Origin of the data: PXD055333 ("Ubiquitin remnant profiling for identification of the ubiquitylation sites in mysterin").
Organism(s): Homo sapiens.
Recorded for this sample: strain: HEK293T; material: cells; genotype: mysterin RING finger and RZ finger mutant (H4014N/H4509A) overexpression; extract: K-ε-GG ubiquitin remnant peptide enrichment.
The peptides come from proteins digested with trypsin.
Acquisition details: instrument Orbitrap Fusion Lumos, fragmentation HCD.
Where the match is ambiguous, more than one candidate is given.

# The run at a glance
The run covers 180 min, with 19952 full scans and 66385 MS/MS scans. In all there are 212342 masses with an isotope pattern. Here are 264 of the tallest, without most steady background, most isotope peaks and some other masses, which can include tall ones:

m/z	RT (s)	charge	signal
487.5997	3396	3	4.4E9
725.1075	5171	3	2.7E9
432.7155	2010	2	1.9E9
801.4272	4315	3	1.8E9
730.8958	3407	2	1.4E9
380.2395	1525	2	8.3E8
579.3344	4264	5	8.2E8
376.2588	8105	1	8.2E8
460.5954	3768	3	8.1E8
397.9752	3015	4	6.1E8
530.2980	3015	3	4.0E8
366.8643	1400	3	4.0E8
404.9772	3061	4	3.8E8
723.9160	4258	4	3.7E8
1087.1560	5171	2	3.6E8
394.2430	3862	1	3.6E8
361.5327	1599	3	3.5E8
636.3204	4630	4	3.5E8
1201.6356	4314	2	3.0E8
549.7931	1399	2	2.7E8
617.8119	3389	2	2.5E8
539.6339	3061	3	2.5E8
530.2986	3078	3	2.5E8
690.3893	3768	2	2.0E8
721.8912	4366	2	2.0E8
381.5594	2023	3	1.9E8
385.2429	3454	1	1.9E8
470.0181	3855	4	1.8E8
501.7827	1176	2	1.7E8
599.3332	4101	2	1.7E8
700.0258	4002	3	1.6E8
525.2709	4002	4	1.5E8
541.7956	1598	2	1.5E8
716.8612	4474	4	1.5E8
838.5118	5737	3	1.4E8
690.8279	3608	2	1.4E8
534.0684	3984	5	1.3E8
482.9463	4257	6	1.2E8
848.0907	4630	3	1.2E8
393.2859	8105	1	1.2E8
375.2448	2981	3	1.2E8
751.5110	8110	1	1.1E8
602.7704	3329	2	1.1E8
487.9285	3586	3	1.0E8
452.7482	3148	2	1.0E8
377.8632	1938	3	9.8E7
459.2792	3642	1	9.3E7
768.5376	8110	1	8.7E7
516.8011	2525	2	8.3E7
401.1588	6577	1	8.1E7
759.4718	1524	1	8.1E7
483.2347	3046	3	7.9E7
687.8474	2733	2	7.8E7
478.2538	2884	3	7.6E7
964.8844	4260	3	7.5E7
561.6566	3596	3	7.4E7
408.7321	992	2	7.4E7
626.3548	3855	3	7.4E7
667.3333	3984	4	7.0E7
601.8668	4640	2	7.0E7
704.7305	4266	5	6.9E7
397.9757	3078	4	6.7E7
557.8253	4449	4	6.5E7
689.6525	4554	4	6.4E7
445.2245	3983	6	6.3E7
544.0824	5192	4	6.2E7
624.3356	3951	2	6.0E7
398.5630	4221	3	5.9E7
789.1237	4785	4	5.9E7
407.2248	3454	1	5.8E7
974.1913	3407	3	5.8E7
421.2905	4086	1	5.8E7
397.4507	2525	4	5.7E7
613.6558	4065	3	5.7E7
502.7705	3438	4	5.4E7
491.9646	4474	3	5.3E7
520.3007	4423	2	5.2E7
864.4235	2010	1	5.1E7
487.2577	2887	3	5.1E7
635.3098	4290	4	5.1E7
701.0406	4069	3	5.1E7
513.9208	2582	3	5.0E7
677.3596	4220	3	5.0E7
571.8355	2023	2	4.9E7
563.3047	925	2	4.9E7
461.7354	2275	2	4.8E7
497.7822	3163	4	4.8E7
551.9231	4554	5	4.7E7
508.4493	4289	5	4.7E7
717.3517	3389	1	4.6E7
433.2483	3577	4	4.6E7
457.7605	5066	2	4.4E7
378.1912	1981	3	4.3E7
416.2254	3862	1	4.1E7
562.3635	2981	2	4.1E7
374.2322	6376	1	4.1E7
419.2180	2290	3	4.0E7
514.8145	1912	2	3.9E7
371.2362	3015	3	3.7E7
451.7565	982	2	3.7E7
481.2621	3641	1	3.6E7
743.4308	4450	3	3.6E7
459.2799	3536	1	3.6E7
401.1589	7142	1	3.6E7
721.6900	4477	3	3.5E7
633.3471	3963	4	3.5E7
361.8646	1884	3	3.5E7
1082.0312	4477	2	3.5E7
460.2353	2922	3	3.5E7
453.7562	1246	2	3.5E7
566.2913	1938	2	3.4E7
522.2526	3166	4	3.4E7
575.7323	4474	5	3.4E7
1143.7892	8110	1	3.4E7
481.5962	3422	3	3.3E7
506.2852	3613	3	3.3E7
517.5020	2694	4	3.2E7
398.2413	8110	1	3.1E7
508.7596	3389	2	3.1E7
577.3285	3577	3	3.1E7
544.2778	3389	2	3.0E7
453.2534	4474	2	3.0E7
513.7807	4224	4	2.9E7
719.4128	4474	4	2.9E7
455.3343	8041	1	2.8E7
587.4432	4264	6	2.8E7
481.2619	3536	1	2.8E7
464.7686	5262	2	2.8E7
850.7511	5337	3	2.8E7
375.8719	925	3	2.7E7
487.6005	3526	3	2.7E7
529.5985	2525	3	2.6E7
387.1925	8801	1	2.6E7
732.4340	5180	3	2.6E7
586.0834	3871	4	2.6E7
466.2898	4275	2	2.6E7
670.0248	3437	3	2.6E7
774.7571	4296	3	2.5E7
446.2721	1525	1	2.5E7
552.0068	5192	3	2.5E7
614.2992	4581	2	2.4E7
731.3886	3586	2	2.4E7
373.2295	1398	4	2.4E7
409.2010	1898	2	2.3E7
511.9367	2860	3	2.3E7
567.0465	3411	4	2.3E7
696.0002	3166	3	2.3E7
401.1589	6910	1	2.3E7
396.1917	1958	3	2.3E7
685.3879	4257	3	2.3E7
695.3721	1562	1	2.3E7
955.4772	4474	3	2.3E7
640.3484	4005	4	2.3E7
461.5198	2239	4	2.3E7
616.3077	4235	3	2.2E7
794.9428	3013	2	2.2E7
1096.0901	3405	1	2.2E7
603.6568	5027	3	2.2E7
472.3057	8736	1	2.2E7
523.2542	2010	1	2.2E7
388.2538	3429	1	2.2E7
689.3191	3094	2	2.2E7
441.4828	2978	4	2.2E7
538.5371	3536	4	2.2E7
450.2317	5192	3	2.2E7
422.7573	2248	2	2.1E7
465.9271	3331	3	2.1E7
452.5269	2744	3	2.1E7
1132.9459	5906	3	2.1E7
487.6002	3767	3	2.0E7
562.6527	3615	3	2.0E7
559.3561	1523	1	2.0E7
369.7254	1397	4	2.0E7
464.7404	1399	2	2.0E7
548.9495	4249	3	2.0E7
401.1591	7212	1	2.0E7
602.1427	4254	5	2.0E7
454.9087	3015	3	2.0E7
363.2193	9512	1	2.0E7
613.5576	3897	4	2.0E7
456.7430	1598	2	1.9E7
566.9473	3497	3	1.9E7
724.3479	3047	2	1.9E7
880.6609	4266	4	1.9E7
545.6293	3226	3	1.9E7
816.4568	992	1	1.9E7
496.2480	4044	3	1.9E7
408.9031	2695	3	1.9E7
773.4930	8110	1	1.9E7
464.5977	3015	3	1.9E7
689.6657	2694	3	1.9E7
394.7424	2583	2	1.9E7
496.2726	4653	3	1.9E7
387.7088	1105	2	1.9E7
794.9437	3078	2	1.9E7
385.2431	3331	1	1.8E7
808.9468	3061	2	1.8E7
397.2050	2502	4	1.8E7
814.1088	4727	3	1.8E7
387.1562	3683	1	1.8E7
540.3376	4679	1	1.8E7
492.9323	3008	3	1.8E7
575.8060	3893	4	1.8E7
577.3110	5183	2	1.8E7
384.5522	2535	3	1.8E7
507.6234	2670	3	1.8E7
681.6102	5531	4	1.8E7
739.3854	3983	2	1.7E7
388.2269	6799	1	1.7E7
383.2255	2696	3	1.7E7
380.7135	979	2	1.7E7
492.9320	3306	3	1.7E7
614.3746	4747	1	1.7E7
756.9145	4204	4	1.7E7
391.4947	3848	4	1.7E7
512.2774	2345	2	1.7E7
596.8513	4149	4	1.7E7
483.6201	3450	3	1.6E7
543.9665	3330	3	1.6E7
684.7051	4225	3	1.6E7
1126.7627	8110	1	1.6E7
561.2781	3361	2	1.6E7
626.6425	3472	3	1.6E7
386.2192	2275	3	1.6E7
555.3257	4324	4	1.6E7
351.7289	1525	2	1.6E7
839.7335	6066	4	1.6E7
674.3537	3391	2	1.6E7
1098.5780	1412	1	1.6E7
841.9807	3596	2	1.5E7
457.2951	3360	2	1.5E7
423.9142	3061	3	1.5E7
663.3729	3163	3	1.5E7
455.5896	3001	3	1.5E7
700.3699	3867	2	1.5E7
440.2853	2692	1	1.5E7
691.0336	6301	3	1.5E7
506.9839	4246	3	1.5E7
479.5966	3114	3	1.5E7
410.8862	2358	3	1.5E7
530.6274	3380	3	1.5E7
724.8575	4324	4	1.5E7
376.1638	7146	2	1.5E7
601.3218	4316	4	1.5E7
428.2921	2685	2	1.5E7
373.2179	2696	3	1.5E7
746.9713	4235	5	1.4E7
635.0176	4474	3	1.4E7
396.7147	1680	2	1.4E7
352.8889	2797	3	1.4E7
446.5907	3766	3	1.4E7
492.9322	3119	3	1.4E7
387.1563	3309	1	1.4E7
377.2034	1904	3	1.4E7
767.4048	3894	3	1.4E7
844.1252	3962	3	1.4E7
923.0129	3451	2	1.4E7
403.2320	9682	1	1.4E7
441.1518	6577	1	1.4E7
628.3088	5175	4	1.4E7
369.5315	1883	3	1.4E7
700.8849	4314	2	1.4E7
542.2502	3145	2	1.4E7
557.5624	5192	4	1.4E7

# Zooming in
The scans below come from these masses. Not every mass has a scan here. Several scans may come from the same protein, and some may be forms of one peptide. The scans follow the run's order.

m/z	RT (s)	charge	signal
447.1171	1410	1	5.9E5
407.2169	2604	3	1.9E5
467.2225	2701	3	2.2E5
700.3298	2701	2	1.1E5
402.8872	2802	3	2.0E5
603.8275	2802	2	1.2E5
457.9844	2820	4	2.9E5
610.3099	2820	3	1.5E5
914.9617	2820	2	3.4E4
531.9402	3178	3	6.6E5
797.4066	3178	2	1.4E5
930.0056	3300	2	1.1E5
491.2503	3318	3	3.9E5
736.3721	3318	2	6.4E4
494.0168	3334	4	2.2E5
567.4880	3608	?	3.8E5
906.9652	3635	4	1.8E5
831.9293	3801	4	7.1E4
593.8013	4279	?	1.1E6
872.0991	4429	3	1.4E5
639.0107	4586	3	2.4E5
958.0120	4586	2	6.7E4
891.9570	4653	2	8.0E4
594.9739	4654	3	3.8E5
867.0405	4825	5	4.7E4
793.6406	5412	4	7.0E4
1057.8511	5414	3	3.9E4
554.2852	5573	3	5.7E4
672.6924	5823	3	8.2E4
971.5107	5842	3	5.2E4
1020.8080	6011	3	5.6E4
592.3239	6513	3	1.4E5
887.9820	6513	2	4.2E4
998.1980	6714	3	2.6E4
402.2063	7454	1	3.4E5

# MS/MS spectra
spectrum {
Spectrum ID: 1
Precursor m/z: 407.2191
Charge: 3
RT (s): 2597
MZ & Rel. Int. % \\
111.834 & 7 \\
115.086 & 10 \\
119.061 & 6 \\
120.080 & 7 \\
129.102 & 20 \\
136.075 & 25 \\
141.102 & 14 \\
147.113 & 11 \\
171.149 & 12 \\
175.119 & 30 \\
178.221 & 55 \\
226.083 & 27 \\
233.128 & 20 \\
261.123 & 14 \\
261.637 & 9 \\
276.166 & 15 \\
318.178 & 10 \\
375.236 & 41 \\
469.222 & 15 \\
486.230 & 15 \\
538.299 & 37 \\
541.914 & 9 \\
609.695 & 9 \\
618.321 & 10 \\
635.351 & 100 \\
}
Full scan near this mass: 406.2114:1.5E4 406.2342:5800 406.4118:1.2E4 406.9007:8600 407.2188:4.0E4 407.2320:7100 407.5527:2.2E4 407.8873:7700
Suggested sequence: ENK[GG]VPYVTR [99%]
Protein: 3-phosphoinositide-dependent protein kinase 1 (PDPK1, O15530) (or a close relative)
Fragment matches:
ion	m/z
imm(Y)	136.08
y1	175.12
b2-H2O	226.08
int(PY-CO)	233.13
int(PY)	261.12
y2	276.17
y5++	318.18
y3	375.24
b3	486.23
y4	538.30
y5-NH3	618.32
y5	635.35

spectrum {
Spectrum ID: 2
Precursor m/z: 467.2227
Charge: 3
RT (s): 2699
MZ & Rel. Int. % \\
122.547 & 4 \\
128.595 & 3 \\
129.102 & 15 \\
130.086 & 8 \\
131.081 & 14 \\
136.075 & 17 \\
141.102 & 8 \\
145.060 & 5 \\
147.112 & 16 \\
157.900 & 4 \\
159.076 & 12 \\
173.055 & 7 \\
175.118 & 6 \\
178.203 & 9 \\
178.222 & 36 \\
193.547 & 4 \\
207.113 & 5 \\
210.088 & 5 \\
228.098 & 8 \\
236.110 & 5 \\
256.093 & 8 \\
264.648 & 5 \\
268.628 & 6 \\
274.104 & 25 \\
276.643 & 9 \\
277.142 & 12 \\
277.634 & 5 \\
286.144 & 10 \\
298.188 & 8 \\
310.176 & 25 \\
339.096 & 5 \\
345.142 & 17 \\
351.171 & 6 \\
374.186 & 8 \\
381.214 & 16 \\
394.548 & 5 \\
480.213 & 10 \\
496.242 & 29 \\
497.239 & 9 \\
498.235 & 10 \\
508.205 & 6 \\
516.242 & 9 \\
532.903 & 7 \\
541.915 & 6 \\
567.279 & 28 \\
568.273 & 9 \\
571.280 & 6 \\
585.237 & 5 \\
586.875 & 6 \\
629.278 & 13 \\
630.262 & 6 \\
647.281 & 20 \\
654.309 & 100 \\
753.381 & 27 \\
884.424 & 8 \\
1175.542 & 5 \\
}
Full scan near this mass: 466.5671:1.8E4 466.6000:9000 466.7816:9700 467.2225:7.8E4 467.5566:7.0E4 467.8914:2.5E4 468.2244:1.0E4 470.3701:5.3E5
Suggested sequence: DGTK[GG]MVSADAYK [99%]
Protein: 2',3'-cyclic-nucleotide 3'-phosphodiesterase (CNP, P09543)
Fragment matches:
ion	m/z
y1-H2O	129.10
y1-NH3	130.09
int(GT-CO)	131.08
imm(Y)	136.08
a2	145.06
y1	147.11
int(GT)	159.08
b2	173.06
b3-H2O	256.09
b3	274.10
y2	310.18
int(SADA)	345.14
int(K[GG]M)	374.19
y3	381.21
y4	496.24
b4-H2O	498.24
b4	516.24
y5	567.28
b5-H2O	629.28
b5-NH3	630.26
b5	647.28
y6	654.31
y7	753.38
y8	884.42

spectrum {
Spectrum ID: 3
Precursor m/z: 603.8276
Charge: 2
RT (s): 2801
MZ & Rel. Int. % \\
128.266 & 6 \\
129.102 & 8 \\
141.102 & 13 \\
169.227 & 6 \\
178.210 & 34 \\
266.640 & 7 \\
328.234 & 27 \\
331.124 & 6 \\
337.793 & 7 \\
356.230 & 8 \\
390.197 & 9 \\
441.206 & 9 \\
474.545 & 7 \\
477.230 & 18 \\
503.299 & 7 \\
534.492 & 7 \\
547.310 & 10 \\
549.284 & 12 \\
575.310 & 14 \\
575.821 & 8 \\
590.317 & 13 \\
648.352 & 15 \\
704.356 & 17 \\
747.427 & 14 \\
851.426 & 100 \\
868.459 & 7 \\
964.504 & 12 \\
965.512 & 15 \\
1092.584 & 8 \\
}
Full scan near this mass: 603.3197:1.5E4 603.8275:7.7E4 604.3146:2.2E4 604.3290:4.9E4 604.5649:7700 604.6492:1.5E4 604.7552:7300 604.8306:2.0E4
Suggested sequence: K[GG]IFNLSGGEK [99%]
Protein: Structural maintenance of chromosomes protein 4 (SMC4, Q9NTJ3)
Fragment matches:
ion	m/z
y1-H2O	129.10
a2	328.23
int(SGGE)	331.12
b2	356.23
y4	390.20
y5	477.23
b3	503.30
y6	590.32
y7	704.36
y8	851.43
y9	964.50

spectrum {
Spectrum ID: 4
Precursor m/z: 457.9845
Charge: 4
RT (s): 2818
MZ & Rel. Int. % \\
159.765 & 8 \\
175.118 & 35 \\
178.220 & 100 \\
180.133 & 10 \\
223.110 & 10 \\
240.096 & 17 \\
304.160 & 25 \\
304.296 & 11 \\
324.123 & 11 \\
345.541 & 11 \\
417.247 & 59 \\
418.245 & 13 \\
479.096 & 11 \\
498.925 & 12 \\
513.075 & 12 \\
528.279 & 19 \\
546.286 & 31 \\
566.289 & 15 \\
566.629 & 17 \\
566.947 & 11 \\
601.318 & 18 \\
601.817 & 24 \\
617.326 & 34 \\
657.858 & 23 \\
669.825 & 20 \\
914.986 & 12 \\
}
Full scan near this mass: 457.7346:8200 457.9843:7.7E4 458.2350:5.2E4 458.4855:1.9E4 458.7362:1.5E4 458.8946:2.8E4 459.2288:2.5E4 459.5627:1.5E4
Suggested sequence: QQEELDRK[GG]AAELER [99%]
Protein: Secretory carrier-associated membrane protein 2 (SCAMP2, O15127)
Fragment matches:
ion	m/z
y1	175.12
b2-NH3	240.10
y2	304.16
y3	417.25
y4-H2O	528.28
y4	546.29
y9++	601.32
y9++ M+1	601.82
y5	617.33
y10++	657.86

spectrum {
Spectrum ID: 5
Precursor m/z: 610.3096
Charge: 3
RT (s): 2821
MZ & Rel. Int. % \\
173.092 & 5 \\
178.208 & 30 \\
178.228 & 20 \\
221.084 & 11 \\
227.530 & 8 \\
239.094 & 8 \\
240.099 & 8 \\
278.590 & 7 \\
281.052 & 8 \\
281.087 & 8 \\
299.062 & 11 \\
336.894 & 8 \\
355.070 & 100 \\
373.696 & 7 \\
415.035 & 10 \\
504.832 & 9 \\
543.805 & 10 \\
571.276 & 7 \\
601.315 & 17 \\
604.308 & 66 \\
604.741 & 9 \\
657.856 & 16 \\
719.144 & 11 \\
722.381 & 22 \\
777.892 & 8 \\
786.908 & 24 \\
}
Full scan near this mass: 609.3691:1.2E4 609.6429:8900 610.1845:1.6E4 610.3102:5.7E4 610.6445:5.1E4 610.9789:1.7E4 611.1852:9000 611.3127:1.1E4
Suggested sequence: QQEELDRK[GG]AAELER [90%]
Protein: Secretory carrier-associated membrane protein 2 (SCAMP2, O15127)
Fragment matches:
ion	m/z
b2-NH3	240.10
y8++	543.81
b8++	571.28
y9++	601.32
p-H2O+++	604.31
y10++	657.86
y11++	722.38
y12-H2O++	777.89
y12++	786.91

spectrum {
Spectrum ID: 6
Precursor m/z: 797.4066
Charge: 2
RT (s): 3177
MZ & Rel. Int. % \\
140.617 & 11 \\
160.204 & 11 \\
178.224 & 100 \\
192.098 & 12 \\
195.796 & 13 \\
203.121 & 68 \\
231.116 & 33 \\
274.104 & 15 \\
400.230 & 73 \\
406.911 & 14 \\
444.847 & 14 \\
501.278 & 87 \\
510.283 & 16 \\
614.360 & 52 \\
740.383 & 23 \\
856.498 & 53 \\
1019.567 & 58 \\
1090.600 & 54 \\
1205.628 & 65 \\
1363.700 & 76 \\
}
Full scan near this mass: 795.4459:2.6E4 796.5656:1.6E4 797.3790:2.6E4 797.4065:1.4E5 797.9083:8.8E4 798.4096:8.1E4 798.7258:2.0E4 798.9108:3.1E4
Suggested sequence: MVSADAYK[GG]ITPGAR [99%]
Protein: 2',3'-cyclic-nucleotide 3'-phosphodiesterase (CNP, P09543)
Fragment matches:
ion	m/z
a2	203.12
b2	231.12
int(SAD)	274.10
y4	400.23
y5	501.28
y8++	510.28
y6	614.36
y7	856.50
y8	1019.57
y9	1090.60
y10	1205.63
y12	1363.70

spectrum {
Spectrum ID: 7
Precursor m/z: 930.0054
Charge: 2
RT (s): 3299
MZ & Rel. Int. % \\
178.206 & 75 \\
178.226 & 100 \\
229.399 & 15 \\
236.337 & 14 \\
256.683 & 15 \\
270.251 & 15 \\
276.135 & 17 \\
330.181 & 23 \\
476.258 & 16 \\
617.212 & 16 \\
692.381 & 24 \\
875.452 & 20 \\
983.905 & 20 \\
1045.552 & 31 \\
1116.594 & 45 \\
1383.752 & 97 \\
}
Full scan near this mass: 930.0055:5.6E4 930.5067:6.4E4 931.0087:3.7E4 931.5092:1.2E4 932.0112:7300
Suggested sequence: ISFQPAVAGIKGDK[GG]ADK [50%] or ISFQPAVAGIK[GG]GDKADK [40%]
The doubt is over which residue is modified.
Protein: Integral membrane protein 2C (ITM2C, Q9NQX7)
Fragment matches (best match):
ion	m/z
int(FQ)	276.14
b3-H2O	330.18
y13++	692.38
y7	875.45
y9	1045.55
y10	1116.59
y13	1383.75

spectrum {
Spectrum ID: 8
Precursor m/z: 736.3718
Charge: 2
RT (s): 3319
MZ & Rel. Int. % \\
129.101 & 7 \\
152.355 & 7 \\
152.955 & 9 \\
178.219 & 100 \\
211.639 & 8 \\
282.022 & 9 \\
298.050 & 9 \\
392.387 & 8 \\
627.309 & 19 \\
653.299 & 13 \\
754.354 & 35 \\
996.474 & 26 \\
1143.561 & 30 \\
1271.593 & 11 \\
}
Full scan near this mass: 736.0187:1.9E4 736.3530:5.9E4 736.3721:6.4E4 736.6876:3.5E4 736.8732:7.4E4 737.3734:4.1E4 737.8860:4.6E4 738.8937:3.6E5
Suggested sequence: VTQFK[GG]TMEFAR [90%]
Protein: Microfibril-associated glycoprotein 3 (MFAP3, P55082) (or a close relative)
Fragment matches:
ion	m/z
y9-H2O++	627.31
y5	653.30
y6	754.35
y7	996.47
y8	1143.56

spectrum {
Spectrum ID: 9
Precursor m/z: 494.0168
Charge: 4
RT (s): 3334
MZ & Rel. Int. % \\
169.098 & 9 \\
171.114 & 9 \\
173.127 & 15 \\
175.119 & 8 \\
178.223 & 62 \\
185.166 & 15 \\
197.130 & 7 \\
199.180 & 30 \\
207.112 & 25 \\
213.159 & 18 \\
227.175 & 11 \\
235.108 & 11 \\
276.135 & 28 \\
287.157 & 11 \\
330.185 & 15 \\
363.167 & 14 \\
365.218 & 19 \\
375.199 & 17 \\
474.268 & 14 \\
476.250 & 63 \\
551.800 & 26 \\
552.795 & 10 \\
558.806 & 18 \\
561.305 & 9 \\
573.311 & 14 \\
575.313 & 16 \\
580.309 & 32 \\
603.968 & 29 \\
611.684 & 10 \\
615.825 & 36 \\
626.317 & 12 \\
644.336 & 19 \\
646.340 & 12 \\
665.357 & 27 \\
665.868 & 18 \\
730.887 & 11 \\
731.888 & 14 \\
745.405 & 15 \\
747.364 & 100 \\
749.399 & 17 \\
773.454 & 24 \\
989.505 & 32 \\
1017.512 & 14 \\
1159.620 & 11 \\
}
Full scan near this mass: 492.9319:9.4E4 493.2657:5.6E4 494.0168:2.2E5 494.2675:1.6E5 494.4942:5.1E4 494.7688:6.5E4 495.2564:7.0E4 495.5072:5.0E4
Suggested sequence: ISFQPAVAGIK[GG]GDK[GG]ADK [80%] or ISFQPAVAGIK[GG]GDKADK[GG] [10%]
The doubt is over which residue is modified.
Protein: Integral membrane protein 2C (ITM2C, Q9NQX7)
Fragment matches (best match):
ion	m/z
int(PA)	169.10
int(AV)	171.11
a2	173.13
int(SF-CO)	207.11
int(SF)	235.11
int(FQ)	276.14
b3-H2O	330.19
int(SFQ)	363.17
b4	476.25
y8++	551.80
b5	573.31
y4	575.31
y9++	580.31
y10++	615.83
b6	644.34
y11++	665.36
y6	747.36
y13++	749.40
y7	989.51
y9	1159.62

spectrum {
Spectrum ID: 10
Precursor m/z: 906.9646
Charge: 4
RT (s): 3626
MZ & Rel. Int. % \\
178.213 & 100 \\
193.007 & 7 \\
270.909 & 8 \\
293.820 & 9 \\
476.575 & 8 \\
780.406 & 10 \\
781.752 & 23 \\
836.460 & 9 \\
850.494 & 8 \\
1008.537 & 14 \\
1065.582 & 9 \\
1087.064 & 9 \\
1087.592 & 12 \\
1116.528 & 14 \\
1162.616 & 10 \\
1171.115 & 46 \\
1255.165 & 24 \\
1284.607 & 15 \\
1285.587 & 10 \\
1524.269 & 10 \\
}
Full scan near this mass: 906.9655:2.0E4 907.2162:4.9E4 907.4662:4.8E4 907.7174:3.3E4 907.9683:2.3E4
Suggested sequence: GDK[GG]ADKASASAPAPASATEILLTPAREEQPPQHR [30%] or GDKADK[GG]ASASAPAPASATEILLTPAREEQPPQHR [30%] or none of these [40%]
The doubt is over which residue is modified.
Protein: Integral membrane protein 2C (ITM2C, Q9NQX7), if the peptide is right
Fragment matches (best match):
ion	m/z
y14++	836.46
y19++	1087.06
b11	1116.53
y21-NH3++	1162.62
y21++	1171.12
y23++	1255.17
b13	1284.61

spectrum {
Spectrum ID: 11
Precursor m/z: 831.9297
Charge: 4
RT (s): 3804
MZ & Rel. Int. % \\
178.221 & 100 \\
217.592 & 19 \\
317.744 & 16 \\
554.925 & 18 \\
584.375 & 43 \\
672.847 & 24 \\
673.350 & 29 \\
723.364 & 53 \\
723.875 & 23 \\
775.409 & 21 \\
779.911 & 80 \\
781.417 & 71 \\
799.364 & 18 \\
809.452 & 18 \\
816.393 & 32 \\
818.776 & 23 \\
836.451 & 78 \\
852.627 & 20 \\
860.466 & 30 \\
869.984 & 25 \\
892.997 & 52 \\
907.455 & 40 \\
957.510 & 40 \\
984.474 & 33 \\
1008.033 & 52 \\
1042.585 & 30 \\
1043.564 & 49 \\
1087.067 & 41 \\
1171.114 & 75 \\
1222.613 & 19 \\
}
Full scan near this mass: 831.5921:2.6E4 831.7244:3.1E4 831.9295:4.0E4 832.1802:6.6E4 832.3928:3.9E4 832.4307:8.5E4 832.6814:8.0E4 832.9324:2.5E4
Suggested sequence: ADK[GG]ASASAPAPASATEILLTPAREEQPPQHR [90%]
Protein: Integral membrane protein 2C (ITM2C, Q9NQX7)
Fragment matches:
ion	m/z
y11++	672.85
y11++ M+1	673.35
y12++	723.36
y13++	779.91
b8-NH3	799.36
b8	816.39
y14++	836.45
y15++	893.00
y16++	957.51
b10	984.47
y17++	1008.03
y18++	1043.56
y19++	1087.07
y21++	1171.11

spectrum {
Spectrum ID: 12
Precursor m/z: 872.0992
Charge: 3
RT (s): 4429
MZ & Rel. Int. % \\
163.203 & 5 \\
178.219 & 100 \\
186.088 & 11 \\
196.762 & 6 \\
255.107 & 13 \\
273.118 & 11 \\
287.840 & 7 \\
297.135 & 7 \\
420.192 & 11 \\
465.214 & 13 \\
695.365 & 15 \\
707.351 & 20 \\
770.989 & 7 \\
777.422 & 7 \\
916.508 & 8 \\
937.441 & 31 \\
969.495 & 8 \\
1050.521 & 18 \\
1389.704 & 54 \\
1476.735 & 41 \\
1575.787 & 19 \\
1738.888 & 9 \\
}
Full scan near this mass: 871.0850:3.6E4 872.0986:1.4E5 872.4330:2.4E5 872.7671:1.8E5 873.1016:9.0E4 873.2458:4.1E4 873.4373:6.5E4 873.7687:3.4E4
Suggested sequence: ANSFVGTAQYVSPELLTEK[GG]SAC[Carbamidomethyl]K [99%]
Protein: 3-phosphoinositide-dependent protein kinase 1 (PDPK1, O15530) (or a close relative)
Fragment matches:
ion	m/z
b2	186.09
b3-H2O	255.11
b3	273.12
b4	420.19
y4	465.21
y11++	695.37
y5	707.35
y7	937.44
y16++	969.50
y8	1050.52
y11	1389.70
y12	1476.74
y13	1575.79
y14	1738.89

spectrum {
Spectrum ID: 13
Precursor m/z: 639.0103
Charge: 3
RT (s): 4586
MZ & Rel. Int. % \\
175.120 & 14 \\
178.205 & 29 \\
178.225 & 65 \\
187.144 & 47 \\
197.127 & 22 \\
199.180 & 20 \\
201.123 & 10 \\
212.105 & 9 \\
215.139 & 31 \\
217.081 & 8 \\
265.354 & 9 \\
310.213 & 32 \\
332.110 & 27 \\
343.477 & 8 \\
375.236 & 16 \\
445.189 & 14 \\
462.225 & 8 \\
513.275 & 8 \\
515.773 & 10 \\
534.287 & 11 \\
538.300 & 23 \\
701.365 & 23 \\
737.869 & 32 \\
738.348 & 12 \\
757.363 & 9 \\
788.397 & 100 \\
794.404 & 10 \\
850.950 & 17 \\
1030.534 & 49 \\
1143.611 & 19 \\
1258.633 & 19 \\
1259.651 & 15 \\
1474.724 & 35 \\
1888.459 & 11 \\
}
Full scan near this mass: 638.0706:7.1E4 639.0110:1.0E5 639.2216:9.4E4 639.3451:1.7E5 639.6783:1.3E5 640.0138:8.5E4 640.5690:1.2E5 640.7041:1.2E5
Suggested sequence: LTLISEDIK[GG]SYYTVR [99%]
Protein: Tyrosine-protein phosphatase non-receptor type 1 (PTPN1, P18031)
Fragment matches:
ion	m/z
y1	175.12
a2	187.14
b2-H2O	197.13
int(IS)	201.12
b2	215.14
int(SE)	217.08
b3-H2O	310.21
int(SED)	332.11
y3	375.24
y7++	515.77
y4	538.30
y5	701.37
y11++	737.87
y6	788.40
y12++	794.40
y13++	850.95
y7	1030.53
y8	1143.61
y9	1258.63
y11	1474.72

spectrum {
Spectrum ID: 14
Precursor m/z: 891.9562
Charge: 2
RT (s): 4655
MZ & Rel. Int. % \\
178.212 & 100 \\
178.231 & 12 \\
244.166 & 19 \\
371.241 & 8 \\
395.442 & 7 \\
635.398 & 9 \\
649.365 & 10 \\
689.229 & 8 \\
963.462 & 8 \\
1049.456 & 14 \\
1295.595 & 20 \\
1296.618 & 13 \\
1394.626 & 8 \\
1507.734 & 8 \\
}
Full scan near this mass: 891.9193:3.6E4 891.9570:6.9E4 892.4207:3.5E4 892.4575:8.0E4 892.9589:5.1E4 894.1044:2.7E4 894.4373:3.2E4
Suggested sequence: KFLVFVANFDENDPK [90%]
Protein: Rab GDP dissociation inhibitor alpha (GDI1, P31150)
Fragment matches:
ion	m/z
y2	244.17
b3-H2O	371.24
b5	635.40
y9	1049.46
y11	1295.60
y13	1507.73

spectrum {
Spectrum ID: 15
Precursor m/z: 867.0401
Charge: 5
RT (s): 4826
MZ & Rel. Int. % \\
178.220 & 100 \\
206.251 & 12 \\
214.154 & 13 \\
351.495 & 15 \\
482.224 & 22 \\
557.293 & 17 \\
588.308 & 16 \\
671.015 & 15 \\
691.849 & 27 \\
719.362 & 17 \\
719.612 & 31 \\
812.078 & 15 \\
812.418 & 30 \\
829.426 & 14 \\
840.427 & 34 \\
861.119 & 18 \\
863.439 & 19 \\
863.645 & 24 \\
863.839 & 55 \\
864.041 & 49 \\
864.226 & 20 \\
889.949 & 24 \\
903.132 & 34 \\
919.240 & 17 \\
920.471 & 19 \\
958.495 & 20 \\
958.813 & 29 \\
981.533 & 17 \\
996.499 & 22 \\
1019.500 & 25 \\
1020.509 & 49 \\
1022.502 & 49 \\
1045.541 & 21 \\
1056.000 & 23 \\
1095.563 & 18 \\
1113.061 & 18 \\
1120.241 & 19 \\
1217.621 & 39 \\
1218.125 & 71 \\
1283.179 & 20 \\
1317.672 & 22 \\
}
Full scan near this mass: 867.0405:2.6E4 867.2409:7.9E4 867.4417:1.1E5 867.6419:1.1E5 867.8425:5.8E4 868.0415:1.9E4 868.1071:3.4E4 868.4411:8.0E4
Suggested sequence: QLQEYLAQGK[GG]AGGPAAAEPLLAAEKAEEPGDRPAEEWLGR [60%] or none of these [40%]
Protein: Vesicle transport protein SFT2C (SFT2D3, Q587I9), if the peptide is right
Fragment matches:
ion	m/z
a2	214.15
b4-NH3	482.22
y9++	557.29
y12++	691.85
y22+++	812.08
y22+++ M+1	812.42
b16-H2O++	840.43
p-H2O^5	863.44
p-NH3^5	863.65
p-NH3^5 M+1	863.84
p-NH3^5 M+2	864.04
y27+++	958.50
y29+++	996.50
y18++	1020.51
b20-H2O++	1045.54
y19++	1056.00
y9-H2O	1095.56
y22++	1217.62
y22++ M+1	1218.13
y24++	1317.67

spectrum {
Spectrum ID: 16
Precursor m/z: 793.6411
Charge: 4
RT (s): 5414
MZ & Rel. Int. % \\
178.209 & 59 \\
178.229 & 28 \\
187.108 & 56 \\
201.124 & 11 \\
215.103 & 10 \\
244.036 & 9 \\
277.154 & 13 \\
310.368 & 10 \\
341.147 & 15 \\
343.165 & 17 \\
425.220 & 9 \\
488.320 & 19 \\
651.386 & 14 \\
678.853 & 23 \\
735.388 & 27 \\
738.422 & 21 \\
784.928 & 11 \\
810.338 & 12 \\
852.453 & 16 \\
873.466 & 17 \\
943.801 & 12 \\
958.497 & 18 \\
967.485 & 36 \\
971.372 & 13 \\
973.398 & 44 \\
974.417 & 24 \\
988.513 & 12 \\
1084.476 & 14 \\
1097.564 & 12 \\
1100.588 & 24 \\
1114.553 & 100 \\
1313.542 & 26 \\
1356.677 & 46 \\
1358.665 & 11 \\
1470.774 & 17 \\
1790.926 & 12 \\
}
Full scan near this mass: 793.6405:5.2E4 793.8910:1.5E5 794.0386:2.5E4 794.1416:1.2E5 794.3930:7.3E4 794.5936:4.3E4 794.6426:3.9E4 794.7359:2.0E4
Suggested sequence: DVQAGSHDYPGEGIYLLK[GG]FDNSYSLLR [99%]
Protein: Protein TMED8 (TMED8, Q6PL24)
Fragment matches:
ion	m/z
a2	187.11
int(SL)	201.12
b2	215.10
int(IY)	277.15
int(PGEG)	341.15
b3	343.17
y4	488.32
y5	651.39
y10++	678.85
y11++	735.39
y6	738.42
b8	810.34
y7	852.45
y13++	873.47
y24+++	943.80
y8	967.49
b9	973.40
y9	1114.55
b13	1313.54
y10	1356.68

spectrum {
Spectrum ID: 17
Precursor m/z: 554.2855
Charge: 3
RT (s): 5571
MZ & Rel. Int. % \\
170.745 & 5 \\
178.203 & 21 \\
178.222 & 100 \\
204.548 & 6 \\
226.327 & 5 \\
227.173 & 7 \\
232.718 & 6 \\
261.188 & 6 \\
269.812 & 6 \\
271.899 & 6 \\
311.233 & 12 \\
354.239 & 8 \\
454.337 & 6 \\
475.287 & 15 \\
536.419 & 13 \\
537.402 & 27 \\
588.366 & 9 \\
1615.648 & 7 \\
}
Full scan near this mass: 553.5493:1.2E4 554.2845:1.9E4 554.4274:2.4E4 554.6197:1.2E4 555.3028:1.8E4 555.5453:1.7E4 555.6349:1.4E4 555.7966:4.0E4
Suggested sequence: LNEFMAGFYIITNK [60%] or none of these [40%]
Protein: Structural maintenance of chromosomes protein 4 (SMC4, Q9NTJ3), if the peptide is right
Fragment matches:
ion	m/z
y4	475.29
y5	588.37

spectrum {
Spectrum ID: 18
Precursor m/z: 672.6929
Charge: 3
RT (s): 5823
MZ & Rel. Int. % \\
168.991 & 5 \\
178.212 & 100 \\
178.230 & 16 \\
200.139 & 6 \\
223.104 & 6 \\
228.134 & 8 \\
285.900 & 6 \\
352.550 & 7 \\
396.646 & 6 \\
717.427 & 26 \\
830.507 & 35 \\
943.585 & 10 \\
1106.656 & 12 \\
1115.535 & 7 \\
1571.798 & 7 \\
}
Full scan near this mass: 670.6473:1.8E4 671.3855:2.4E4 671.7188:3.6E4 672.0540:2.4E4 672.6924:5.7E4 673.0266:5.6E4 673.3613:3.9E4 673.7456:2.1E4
Suggested sequence: LNEFMAGFYIITNK[GG]LK [85%] or none of these [15%]
Protein: Structural maintenance of chromosomes protein 4 (SMC4, Q9NTJ3)
Fragment matches:
ion	m/z
a2	200.14
b2	228.13
y5	717.43
y6	830.51
y7	943.59
y8	1106.66

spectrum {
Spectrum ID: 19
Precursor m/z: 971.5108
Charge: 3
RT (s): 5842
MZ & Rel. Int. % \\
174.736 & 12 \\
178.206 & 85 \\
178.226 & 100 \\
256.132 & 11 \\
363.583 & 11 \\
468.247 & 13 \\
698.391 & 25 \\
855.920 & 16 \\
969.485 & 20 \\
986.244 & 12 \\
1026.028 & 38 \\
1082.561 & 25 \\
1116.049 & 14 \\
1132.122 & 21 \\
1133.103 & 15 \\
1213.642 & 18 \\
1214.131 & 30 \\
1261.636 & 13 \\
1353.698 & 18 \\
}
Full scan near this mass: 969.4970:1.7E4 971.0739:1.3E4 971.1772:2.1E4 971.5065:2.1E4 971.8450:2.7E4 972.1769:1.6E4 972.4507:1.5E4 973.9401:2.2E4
Suggested sequence: none found

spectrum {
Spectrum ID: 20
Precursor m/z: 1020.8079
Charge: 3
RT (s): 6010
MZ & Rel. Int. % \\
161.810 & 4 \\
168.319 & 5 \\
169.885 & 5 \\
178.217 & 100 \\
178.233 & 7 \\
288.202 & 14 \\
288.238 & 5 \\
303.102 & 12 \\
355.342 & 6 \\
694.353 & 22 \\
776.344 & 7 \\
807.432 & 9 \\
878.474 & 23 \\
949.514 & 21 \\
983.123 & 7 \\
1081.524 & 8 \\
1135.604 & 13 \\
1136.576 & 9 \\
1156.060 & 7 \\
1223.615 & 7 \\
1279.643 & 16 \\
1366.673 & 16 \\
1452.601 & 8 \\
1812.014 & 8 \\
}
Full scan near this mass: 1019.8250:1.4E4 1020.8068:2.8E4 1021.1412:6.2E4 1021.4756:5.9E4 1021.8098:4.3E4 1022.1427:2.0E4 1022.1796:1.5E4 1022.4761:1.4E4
Suggested sequence: [Acetyl]-MEMEKEFEQIDK[GG]SGSWAAIYQDIR [80%] or [Acetyl]-MEMEK[GG]EFEQIDKSGSWAAIYQDIR [10%]
The doubt is over which residue is modified.
Protein: Tyrosine-protein phosphatase non-receptor type 1 (PTPN1, P18031)
Fragment matches (best match):
ion	m/z
y2	288.20
b2	303.10
y5	694.35
y6	807.43
y7	878.47
y8	949.51
y11	1279.64
y12	1366.67
b11	1452.60

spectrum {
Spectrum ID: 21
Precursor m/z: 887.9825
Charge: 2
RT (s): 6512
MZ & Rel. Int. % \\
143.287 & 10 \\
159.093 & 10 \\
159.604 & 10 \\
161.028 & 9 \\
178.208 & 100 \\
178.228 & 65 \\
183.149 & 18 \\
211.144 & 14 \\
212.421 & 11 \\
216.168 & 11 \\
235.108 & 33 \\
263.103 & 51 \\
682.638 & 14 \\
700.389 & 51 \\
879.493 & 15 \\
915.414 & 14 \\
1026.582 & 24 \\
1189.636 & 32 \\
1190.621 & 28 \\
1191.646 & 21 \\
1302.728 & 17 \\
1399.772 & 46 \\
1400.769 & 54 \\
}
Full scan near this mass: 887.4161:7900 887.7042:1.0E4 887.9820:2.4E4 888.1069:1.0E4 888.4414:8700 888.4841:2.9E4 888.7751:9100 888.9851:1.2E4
Suggested sequence: DFLPLYFGWFLTKK [90%]
Protein: 2',3'-cyclic-nucleotide 3'-phosphodiesterase (CNP, P09543)
Fragment matches:
ion	m/z
imm(W)	159.09
int(LP-CO)	183.15
int(LP)	211.14
a2	235.11
b2	263.10
y11++	700.39
y7	879.49
y8	1026.58
y9	1189.64
y10	1302.73
y11	1399.77
y11 M+1	1400.77

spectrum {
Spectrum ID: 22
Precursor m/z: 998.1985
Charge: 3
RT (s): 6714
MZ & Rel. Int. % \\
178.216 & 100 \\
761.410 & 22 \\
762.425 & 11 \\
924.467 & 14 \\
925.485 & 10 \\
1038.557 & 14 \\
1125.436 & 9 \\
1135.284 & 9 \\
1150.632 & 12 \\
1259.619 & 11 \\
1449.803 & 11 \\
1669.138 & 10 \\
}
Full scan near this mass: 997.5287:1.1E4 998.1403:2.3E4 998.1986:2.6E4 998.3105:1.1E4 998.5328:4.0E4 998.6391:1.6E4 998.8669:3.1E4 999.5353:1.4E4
Suggested sequence: GLTVDSILQTDDATLGK[GG]LIYPVGFWR [60%] or none of these [40%]
Protein: Endonuclease III-like protein 1 (NTHL1, P78549), if the peptide is right
Fragment matches:
ion	m/z
y6	761.41
y7	924.47
y15++	925.49
y9	1150.63
y11	1449.80

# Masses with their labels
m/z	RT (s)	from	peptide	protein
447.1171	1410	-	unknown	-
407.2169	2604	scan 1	ENK[GG]VPYVTR	PDPK1 (or a close relative)
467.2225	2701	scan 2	DGTK[GG]MVSADAYK	CNP
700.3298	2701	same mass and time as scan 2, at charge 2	DGTK[GG]MVSADAYK	CNP
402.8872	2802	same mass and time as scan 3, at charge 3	K[GG]IFNLSGGEK	SMC4
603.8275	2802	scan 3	K[GG]IFNLSGGEK	SMC4
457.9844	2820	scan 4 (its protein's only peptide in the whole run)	QQEELDRK[GG]AAELER	SCAMP2 (rests on one peptide)
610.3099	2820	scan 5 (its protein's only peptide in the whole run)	QQEELDRK[GG]AAELER	SCAMP2 (rests on one peptide)
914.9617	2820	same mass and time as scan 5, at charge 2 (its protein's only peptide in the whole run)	QQEELDRK[GG]AAELER	SCAMP2 (rests on one peptide)
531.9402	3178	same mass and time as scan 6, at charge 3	MVSADAYK[GG]ITPGAR	CNP
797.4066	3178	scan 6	MVSADAYK[GG]ITPGAR	CNP
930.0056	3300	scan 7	ISFQPAVAGIKGDK[GG]ADK (site uncertain)	ITM2C
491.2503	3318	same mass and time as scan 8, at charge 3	VTQFK[GG]TMEFAR	MFAP3 (or a close relative)
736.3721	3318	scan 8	VTQFK[GG]TMEFAR	MFAP3 (or a close relative)
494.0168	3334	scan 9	ISFQPAVAGIK[GG]GDK[GG]ADK (site uncertain)	ITM2C
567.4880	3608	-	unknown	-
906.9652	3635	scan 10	GDK[GG]ADKASASAPAPASATEILLTPAREEQPPQHR (only a guess)	ITM2C, if the peptide is right
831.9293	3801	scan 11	ADK[GG]ASASAPAPASATEILLTPAREEQPPQHR	ITM2C
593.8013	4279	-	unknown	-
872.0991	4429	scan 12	ANSFVGTAQYVSPELLTEK[GG]SAC[Carbamidomethyl]K	PDPK1 (or a close relative)
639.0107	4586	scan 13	LTLISEDIK[GG]SYYTVR	PTPN1
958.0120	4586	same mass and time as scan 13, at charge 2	LTLISEDIK[GG]SYYTVR	PTPN1
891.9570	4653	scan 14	KFLVFVANFDENDPK	GDI1
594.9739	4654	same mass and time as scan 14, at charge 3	KFLVFVANFDENDPK	GDI1
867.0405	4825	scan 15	QLQEYLAQGK[GG]AGGPAAAEPLLAAEKAEEPGDRPAEEWLGR (uncertain)	SFT2D3, if the peptide is right
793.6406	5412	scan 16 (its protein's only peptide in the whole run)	DVQAGSHDYPGEGIYLLK[GG]FDNSYSLLR	TMED8 (rests on one peptide)
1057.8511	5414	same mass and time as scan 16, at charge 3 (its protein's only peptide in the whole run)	DVQAGSHDYPGEGIYLLK[GG]FDNSYSLLR	TMED8 (rests on one peptide)
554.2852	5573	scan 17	LNEFMAGFYIITNK (uncertain)	SMC4, if the peptide is right
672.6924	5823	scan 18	LNEFMAGFYIITNK[GG]LK	SMC4
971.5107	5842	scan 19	unknown	-
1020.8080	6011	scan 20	[Acetyl]-MEMEKEFEQIDK[GG]SGSWAAIYQDIR (site uncertain)	PTPN1
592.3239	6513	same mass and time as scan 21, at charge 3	DFLPLYFGWFLTKK	CNP
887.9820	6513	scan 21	DFLPLYFGWFLTKK	CNP
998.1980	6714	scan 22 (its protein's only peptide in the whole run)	GLTVDSILQTDDATLGK[GG]LIYPVGFWR (uncertain)	NTHL1, if the peptide is right (rests on one peptide)
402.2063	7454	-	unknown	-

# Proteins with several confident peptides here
- Scans 1 and 12: 2 peptides of 3-phosphoinositide-dependent protein kinase 1 (PDPK1, O15530). These scans cover residues 121-129 and 239-261 of its 556 residues. Each could also come from a close relative.
- Scans 2, 6 and 21: 3 peptides of 2',3'-cyclic-nucleotide 3'-phosphodiesterase (CNP, P09543). These scans cover residues 76-93 and 184-197 of its 421 residues.
- Scans 3 and 18: 2 peptides of Structural maintenance of chromosomes protein 4 (SMC4, Q9NTJ3). These scans cover residues 1132-1147 and 1187-1196 of its 1288 residues. Scan 17 may belong here too.
- Scans 7, 9 and 11: 2 peptides of Integral membrane protein 2C (ITM2C, Q9NQX7). These scans cover residues 4-48 of its 267 residues. Scan 10 may belong here too.
- Scans 13 and 20: 2 peptides of Tyrosine-protein phosphatase non-receptor type 1 (PTPN1, P18031). These scans cover residues 1-24 and 142-156 of its 435 residues.